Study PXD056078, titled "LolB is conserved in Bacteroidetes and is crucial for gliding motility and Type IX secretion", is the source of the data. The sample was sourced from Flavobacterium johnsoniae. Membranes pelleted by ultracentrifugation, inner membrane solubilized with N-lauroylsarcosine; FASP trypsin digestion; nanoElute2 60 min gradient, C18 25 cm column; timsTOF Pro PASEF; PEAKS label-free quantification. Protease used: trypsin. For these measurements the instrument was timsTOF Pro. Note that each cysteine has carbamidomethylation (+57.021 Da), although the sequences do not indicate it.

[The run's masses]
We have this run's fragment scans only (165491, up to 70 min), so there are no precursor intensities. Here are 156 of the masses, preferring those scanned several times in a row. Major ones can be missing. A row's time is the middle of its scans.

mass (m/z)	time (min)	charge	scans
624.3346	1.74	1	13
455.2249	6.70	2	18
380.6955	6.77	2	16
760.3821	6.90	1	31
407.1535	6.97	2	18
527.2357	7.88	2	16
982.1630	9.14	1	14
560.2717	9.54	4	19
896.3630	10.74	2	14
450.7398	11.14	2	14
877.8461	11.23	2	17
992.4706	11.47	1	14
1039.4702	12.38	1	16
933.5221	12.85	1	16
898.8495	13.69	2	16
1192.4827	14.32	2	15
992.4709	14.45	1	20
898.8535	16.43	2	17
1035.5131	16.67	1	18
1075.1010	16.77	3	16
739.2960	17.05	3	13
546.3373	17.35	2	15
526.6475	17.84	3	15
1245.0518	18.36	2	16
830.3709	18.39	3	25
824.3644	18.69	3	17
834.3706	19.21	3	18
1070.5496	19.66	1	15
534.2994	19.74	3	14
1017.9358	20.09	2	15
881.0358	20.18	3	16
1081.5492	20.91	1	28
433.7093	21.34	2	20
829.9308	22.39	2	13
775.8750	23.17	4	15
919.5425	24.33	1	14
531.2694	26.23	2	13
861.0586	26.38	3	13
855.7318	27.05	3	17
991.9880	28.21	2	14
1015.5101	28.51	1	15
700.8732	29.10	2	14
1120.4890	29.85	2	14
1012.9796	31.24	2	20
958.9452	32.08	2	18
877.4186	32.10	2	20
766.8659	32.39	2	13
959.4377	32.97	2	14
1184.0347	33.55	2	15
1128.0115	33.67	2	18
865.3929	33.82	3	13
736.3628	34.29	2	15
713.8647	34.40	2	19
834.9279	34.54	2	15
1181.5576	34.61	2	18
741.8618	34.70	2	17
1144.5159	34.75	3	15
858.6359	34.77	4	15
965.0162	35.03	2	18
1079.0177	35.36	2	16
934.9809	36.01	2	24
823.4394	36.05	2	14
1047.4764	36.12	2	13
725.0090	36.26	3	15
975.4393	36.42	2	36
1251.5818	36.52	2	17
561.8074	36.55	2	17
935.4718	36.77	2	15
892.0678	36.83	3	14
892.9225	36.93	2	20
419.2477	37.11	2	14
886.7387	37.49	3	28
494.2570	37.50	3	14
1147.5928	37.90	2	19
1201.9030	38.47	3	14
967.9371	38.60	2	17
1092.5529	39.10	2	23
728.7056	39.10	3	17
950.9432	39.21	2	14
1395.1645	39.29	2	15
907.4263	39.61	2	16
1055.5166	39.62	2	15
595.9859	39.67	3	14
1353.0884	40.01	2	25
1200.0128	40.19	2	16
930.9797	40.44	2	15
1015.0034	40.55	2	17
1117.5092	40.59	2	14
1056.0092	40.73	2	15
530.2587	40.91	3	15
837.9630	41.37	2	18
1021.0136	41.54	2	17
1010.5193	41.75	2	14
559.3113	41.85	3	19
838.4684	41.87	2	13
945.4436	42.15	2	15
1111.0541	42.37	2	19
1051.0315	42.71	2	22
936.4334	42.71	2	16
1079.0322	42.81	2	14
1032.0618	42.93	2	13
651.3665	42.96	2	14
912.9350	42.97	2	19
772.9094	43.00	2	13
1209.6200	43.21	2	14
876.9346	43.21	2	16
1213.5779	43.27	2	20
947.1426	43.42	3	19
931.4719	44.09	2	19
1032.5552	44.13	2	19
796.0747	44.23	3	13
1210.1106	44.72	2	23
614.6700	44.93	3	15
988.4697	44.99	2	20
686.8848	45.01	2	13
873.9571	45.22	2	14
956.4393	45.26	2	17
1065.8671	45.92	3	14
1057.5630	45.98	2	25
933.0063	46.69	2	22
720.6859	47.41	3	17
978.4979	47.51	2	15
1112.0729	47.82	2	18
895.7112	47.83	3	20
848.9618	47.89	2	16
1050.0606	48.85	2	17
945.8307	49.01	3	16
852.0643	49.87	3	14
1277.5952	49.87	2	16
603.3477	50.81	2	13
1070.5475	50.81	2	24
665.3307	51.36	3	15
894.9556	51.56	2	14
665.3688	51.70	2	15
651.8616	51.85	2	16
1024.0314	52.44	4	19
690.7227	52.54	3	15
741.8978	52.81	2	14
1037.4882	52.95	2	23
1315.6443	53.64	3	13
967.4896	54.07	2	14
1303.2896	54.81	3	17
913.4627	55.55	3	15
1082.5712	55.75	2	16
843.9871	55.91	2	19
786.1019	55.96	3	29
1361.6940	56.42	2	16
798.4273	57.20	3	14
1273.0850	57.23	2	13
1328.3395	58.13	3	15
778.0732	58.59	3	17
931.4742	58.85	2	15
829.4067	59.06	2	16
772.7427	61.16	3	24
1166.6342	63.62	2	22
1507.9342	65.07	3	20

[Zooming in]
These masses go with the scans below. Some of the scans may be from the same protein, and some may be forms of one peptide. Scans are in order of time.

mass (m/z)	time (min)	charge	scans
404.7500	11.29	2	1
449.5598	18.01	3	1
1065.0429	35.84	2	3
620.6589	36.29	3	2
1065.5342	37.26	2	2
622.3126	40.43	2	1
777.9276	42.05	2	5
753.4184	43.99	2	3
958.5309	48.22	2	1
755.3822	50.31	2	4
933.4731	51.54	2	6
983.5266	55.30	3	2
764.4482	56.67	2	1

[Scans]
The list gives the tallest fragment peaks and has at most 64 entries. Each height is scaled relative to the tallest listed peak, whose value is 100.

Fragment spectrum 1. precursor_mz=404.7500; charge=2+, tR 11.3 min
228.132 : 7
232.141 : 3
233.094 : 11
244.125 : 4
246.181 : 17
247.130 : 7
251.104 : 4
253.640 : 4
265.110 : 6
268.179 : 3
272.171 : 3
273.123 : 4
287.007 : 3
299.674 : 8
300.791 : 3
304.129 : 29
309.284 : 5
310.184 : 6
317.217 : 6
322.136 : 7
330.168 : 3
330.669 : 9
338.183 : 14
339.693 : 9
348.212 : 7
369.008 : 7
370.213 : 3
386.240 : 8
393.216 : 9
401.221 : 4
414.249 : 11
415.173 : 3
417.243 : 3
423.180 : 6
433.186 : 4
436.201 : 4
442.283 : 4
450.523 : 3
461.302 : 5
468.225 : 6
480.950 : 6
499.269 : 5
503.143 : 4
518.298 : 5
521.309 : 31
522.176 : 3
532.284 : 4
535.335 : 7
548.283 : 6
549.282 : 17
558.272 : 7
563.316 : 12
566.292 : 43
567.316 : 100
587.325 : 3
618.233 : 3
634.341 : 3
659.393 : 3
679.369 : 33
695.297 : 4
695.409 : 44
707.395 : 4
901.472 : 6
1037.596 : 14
Matched peaks: -
Candidate: not identified

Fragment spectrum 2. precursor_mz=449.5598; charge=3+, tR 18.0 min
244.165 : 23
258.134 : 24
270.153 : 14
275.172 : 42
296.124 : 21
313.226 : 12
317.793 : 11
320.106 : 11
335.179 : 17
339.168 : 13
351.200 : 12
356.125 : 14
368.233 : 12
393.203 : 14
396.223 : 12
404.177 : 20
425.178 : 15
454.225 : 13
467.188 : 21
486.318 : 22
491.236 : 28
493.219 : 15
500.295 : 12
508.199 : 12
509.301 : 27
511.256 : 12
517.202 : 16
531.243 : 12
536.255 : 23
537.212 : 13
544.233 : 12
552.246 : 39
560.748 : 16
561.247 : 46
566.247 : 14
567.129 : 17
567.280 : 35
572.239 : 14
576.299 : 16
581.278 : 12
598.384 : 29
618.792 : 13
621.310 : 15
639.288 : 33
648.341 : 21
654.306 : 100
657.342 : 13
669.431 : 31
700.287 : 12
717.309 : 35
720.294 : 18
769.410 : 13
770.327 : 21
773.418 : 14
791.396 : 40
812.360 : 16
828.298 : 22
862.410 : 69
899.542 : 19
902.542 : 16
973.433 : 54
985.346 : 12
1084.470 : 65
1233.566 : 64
Matched peaks:
* 654.306 = y6
* 862.410 = y8
* 1233.566 = y11
* 973.433 = y9-H2O
* 275.172 = y3
* 552.246 = y10-NH3^2
* 567.280 = y5
* 467.188 = int EEAH
* 517.202 = int HSYE
* 560.748 = y10^2
* 425.178 = int EAHS
Candidate: LLEEAHSYEAGK [0.95]
From: Methionyl-tRNA formyltransferase (fmt, A5FNN7)

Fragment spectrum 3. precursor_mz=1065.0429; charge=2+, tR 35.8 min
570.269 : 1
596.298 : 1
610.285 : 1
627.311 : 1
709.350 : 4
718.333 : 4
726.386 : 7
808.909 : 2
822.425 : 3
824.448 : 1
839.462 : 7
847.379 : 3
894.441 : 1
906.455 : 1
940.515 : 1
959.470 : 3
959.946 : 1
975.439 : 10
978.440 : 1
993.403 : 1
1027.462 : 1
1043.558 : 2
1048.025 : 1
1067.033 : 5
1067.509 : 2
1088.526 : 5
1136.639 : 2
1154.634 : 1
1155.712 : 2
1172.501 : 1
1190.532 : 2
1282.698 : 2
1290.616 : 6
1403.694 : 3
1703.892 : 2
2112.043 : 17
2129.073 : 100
Matched peaks:
* 2129.073 = parent
* 975.439 = y8
* 726.386 = b7
* 839.462 = b8
* 1290.616 = y11
* 1088.526 = y9
* 709.350 = b7-NH3
* 718.333 = y6
* 1403.694 = y12
* 847.379 = y7
* 822.425 = b8-NH3
* 1136.639 = b11-H2O
* 1282.698 = b12
* 808.909 = y14^2
* 894.441 = y16^2
* 610.285 = b6-NH3
* 627.311 = b6
* 940.515 = b9
* 1154.634 = b11
Candidate: VIENGNVITTIQEDNNDIK [0.99]
From: Methionyl-tRNA formyltransferase (fmt, A5FNN7)

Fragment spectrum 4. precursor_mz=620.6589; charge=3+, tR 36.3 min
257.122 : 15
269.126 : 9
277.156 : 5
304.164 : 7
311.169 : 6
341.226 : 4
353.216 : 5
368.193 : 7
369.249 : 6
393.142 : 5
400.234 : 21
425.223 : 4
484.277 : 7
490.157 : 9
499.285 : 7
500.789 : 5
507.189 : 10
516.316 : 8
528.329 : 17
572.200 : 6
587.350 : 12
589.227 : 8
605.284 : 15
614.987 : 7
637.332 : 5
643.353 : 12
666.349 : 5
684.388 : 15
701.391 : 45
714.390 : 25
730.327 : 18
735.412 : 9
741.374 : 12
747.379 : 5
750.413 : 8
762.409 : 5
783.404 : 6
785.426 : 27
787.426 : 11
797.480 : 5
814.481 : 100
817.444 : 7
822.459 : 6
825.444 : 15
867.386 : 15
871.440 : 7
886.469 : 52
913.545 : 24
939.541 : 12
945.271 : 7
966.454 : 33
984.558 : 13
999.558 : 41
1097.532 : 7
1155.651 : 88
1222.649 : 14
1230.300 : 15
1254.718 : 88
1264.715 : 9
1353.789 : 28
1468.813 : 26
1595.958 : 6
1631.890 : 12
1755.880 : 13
Matched peaks:
* 1155.651 = y12
* 1254.718 = y13
* 886.469 = y9
* 999.558 = y10
* 1353.789 = y14
* 785.426 = y8
* 1468.813 = y15
* 714.390 = y7
* 400.234 = y4
* 528.329 = y5
* 1631.890 = y16
* 643.353 = y6
* 507.189 = b4
* 490.157 = b4-NH3
* 589.227 = b5-NH3
* 614.987 = parent-NH3^3
* 369.249 = int VGVI
* 393.142 = int NYD
Candidate: NNYDVVGVITAADKPAGR [0.99]
From: Methionyl-tRNA formyltransferase (fmt, A5FNN7)

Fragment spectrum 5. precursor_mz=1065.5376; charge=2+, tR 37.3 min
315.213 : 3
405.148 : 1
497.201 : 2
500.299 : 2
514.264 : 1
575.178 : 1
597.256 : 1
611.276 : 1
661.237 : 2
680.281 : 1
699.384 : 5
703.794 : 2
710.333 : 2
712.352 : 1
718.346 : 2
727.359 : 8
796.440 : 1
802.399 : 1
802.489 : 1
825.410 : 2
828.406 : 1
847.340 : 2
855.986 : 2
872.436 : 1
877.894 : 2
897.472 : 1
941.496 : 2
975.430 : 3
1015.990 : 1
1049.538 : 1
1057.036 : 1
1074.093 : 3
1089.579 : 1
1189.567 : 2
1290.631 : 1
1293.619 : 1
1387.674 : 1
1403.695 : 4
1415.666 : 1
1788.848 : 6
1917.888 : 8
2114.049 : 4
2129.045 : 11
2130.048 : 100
Against scan 3, this peptide measures about 0.99 Da heavier. Recurring here: that scan's y6, y8, y11 and y12. Moved by the same mass: scan 3's b7 to 727.359, b9 to 941.496.
Matched peaks:
* 2130.048 = parent
* 727.359 = b7
* 1917.888 = y17
* 1788.848 = y16
* 1403.695 = y12
* 975.430 = y8
* 718.346 = y6
* 941.496 = b9
* 1189.567 = y10
* 710.333 = b7-NH3
* 828.406 = y15-H2O^2
* 1057.036 = parent-NH3^2
* 1015.990 = y18^2
* 1290.631 = y11
* 611.276 = b6-NH3
Candidate: VIEN(deam)GNVITTIQEDNNDIK [0.85]
From: Methionyl-tRNA formyltransferase (fmt, A5FNN7)

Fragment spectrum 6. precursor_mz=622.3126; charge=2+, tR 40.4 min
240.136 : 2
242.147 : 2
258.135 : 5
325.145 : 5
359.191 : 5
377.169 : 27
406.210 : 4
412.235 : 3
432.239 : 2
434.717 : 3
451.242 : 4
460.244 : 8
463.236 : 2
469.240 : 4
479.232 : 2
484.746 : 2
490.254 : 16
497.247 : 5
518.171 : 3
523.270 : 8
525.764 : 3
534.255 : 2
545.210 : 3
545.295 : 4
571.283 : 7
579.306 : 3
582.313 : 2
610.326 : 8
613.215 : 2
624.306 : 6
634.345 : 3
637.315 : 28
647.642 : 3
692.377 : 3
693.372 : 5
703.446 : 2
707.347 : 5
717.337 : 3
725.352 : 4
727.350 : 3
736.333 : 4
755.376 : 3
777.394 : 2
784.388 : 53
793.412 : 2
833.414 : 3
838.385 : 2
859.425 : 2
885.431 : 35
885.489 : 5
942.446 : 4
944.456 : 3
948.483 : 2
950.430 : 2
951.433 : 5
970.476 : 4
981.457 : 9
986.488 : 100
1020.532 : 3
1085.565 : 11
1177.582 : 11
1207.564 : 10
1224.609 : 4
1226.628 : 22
Matched peaks:
* 986.488 = y8
* 784.388 = y6
* 885.431 = y7
* 637.315 = y5
* 377.169 = y3
* 490.254 = y4
* 1085.565 = y9
* 460.244 = b5
* 359.191 = b4
* 434.717 = y7-NH3^2
* 240.136 = b3-H2O
* 484.746 = y8-H2O^2
Candidate: TGVTTFFIDDK [0.99]
From: Methionyl-tRNA formyltransferase (fmt, A5FNN7)

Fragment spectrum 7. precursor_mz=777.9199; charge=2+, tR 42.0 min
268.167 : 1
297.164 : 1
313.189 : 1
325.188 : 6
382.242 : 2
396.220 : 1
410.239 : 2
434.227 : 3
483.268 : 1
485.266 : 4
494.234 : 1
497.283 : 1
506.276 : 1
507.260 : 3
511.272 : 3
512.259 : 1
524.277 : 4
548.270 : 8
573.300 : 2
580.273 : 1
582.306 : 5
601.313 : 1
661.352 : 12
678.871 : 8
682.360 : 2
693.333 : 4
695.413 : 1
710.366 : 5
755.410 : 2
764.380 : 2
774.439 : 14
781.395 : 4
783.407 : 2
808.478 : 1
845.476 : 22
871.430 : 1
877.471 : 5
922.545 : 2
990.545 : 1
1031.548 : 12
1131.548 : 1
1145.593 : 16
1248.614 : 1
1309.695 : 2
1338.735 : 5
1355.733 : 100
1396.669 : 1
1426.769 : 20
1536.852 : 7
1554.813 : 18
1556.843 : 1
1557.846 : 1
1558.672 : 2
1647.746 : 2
Matched peaks:
* 1355.733 = y12
* 845.476 = y8
* 1426.769 = y13
* 1145.593 = y10
* 774.439 = y7
* 661.352 = y6
* 1031.548 = y9
* 548.270 = y5
* 325.188 = int PIN
* 710.366 = b7
* 582.306 = int PINWA
* 877.471 = b9-NH3
* 524.277 = b6
* 781.395 = b8
* 693.333 = b7-NH3
* 507.260 = b6-NH3
* 434.227 = y4
* 764.380 = b8-NH3
* 573.300 = y10^2
* 410.239 = b5
* 382.242 = a5
* 506.276 = b6-H2O
* 990.545 = b10-NH3
Candidate: GAAPINWAIINGETK [0.99]
From: Methionyl-tRNA formyltransferase (fmt, A5FNN7)

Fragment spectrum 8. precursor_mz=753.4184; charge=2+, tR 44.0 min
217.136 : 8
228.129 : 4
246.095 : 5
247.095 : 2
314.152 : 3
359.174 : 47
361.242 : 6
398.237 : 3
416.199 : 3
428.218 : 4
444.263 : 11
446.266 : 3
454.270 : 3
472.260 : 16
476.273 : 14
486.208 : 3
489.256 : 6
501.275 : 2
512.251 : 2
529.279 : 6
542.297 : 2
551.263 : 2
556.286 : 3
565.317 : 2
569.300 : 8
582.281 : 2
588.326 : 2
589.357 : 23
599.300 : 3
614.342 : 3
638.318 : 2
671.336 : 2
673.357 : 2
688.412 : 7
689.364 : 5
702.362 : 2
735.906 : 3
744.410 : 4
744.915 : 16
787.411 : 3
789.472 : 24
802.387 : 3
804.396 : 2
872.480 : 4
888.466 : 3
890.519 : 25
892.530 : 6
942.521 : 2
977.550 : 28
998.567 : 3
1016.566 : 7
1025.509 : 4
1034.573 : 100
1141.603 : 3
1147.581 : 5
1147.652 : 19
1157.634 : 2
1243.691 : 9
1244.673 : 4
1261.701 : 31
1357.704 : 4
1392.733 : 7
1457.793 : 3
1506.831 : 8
Matched peaks:
* 1034.573 = y10
* 359.174 = b3
* 1261.701 = y12
* 977.550 = y9
* 890.519 = y8
* 789.472 = y7
* 589.357 = y5
* 1147.652 = y11
* 472.260 = b4
* 744.915 = parent-NH3^2
* 476.273 = y4
* 444.263 = a4
* 1243.691 = y12-H2O
* 217.136 = a2
* 688.412 = y6
* 1392.733 = y13
* 1016.566 = y10-H2O
* 529.279 = b5
* 361.242 = y3
* 744.410 = parent-H2O^2
* 1244.673 = y12-NH3
* 416.199 = int MNLG
* 565.317 = y11-H2O^2
* 512.251 = b5-NH3
Candidate: LMNLGSTTVIDTLK [0.99]
From: Methionyl-tRNA formyltransferase (fmt, A5FNN7)

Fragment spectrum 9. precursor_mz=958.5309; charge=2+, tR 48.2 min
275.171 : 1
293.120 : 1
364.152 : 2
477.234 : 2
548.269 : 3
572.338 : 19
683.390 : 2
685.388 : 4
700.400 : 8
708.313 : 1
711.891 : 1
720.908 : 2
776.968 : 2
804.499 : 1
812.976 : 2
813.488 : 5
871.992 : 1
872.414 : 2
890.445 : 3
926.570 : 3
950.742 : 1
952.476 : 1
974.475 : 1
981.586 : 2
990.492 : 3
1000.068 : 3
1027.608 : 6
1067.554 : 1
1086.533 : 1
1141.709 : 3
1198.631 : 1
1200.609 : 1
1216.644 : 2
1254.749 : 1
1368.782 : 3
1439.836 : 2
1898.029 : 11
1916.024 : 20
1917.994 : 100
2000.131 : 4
Matched peaks:
* 572.338 = y5
* 700.400 = y6
* 1027.608 = y9
* 813.488 = y7
* 926.570 = y8
* 990.492 = b9
* 548.269 = b5
* 1368.782 = y12
* 1216.644 = b11
* 1439.836 = y13
* 364.152 = b3
* 477.234 = b4
* 776.968 = y14^2
* 872.414 = b8-NH3
* 1086.533 = b10-NH3
* 711.891 = y13-NH3^2
* 1198.631 = b11-H2O
* 1254.749 = y11
Candidate: EYALANNLTLLQPTNLK [0.99]
From: Methionyl-tRNA formyltransferase (fmt, A5FNN7)

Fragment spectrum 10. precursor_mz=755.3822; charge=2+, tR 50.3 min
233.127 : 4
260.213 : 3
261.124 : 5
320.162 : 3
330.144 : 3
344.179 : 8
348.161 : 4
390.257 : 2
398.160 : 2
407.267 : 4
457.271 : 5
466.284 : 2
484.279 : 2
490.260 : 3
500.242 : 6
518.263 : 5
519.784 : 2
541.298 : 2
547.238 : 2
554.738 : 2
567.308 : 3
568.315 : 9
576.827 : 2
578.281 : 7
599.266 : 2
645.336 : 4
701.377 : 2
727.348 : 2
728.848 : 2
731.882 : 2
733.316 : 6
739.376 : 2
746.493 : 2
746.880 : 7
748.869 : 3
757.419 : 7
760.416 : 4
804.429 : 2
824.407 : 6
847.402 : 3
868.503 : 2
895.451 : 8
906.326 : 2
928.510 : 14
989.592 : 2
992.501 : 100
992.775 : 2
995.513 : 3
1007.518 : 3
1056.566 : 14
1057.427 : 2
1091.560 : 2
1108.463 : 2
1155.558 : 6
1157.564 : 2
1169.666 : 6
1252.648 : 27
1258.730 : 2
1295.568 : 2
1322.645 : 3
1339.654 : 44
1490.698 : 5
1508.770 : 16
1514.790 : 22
Matched peaks:
* 992.501 = y8
* 1339.654 = y11
* 895.451 = y7
* 746.880 = parent-NH3^2
* 578.281 = y9^2
* 733.316 = int PAAWCF
* 824.407 = y6
* 500.242 = b5-H2O
* 1155.558 = y9
* 261.124 = int PY
* 518.263 = b5
* 407.267 = y3
* 233.127 = int PY-CO
* 1322.645 = y11-NH3
* 739.376 = b8-H2O
Candidate: GLSPYPAAWCFLK [0.99]
From: Methionyl-tRNA formyltransferase (fmt, A5FNN7)

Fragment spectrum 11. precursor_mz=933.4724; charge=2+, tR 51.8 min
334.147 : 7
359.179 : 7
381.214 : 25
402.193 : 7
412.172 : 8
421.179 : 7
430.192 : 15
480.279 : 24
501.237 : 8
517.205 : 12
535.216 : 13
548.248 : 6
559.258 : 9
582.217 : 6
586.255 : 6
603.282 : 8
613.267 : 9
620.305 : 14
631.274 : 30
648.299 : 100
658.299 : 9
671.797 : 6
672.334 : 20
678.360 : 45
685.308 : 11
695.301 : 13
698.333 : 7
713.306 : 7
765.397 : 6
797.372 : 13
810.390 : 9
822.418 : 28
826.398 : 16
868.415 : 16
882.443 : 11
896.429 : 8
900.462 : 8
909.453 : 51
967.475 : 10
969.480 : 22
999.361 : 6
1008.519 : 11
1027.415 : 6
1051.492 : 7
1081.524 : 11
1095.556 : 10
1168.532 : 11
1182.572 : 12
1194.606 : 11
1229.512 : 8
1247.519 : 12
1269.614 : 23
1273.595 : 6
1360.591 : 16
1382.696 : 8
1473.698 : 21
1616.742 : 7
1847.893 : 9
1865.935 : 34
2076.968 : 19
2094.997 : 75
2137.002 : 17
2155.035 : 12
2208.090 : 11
Matched peaks:
* 1865.935 = parent
* 672.334 = b6
* 797.372 = y7
* 1194.606 = y11
* 882.443 = b8-NH3
* 1081.524 = y10
* 967.475 = y9
* 559.258 = b5
* 359.179 = b3
Candidate: MQVAELLNGITFSDEAK [0.90]
From: Methionyl-tRNA formyltransferase (fmt, A5FNN7)

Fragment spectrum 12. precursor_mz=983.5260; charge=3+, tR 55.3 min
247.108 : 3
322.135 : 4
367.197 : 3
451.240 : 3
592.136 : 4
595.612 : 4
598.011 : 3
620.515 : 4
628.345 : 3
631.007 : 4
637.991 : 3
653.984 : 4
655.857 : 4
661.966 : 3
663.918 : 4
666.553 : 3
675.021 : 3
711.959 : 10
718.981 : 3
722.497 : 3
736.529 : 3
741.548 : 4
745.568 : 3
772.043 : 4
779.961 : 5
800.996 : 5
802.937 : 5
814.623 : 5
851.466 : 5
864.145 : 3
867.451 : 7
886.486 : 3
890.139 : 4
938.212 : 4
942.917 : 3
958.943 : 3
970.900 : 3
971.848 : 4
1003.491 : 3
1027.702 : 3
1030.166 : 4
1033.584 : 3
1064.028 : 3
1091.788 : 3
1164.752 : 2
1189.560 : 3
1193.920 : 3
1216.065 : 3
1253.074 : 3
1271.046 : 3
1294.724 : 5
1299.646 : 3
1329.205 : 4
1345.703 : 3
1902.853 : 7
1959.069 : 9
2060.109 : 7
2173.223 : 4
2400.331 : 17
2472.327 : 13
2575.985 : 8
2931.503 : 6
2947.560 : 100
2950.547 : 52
Relative to scan 9, the neutral mass is about 1032.51 Da heavier. Moved by the same mass: that scan's y8 to 1959.069 (y17 here), y9 to 2060.109 (y18 here), y13 to 2472.327 (y22 here).
Matched peaks:
* 2472.327 = y22
* 1959.069 = y17
* 2060.109 = y18
* 802.937 = y14^2
* 2173.223 = y19
Candidate: EYALANNLTLLQPTNLKDESFLAELK [0.60]
From: Methionyl-tRNA formyltransferase (fmt, A5FNN7), if the peptide is right

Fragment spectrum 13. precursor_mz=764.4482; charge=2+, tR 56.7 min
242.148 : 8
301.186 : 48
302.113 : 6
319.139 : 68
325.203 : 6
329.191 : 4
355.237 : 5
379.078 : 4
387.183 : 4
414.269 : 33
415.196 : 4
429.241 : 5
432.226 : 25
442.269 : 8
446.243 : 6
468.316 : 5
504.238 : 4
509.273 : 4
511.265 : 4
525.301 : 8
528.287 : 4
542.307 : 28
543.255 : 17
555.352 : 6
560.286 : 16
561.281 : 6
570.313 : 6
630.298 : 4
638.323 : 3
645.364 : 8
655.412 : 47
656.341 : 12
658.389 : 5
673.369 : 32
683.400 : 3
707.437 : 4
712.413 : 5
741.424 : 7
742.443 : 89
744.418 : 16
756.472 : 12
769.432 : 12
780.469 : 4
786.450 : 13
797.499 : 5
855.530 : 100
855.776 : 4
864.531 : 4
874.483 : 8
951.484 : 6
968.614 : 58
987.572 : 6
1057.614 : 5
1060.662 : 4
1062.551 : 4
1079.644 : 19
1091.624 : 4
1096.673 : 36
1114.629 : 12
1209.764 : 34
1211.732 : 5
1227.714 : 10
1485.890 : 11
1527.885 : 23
Matched peaks:
* 855.530 = y8
* 742.443 = y7
* 319.139 = b3
* 968.614 = y9
* 301.186 = y3
* 655.412 = y6
* 1096.673 = y10
* 1209.764 = y11
* 414.269 = y4
* 673.369 = b6
* 432.226 = b4
* 1527.885 = parent
* 1079.644 = y10-NH3
* 543.255 = b5-NH3
* 560.286 = b5
* 786.450 = b7
* 656.341 = b6-NH3
* 769.432 = b7-NH3
* 1114.629 = b10
* 1227.714 = b11
* 525.301 = y5-NH3
* 442.269 = int QLLS
* 242.148 = int IQ
* 302.113 = b3-NH3
* 446.243 = int GFIQ
* 355.237 = int IQL
* 468.316 = int IQLL
* 415.196 = b4-NH3
* 707.437 = y13^2
Candidate: NGFIQLLSLQLPGK [0.99]
From: Methionyl-tRNA formyltransferase (fmt, A5FNN7)

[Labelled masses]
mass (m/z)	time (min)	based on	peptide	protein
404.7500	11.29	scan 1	unlabelled	-
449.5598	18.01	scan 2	LLEEAHSYEAGK	fmt
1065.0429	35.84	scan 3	VIENGNVITTIQEDNNDIK	fmt
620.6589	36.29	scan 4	NNYDVVGVITAADKPAGR	fmt
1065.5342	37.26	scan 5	VIEN(deam)GNVITTIQEDNNDIK	fmt
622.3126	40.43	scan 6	TGVTTFFIDDK	fmt
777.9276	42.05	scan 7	GAAPINWAIINGETK	fmt
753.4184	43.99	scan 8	LMNLGSTTVIDTLK	fmt
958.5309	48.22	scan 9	EYALANNLTLLQPTNLK	fmt
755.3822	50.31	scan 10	GLSPYPAAWCFLK	fmt
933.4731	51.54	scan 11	MQVAELLNGITFSDEAK	fmt
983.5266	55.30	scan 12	EYALANNLTLLQPTNLKDESFLAELK (uncertain)	fmt, if the peptide is right
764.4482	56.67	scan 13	NGFIQLLSLQLPGK	fmt

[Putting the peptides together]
- Scans 2, 3, 4, 5, 6, 7, 8, 9, 10, 11 and 13: 10 peptides of Methionyl-tRNA formyltransferase (fmt, A5FNN7). These scans cover residues 25-42, 53-69, 118-143, 170-202, 229-241, 256-267, 281-294 and 297-313 of its 315 residues. Scan 12 may belong here too.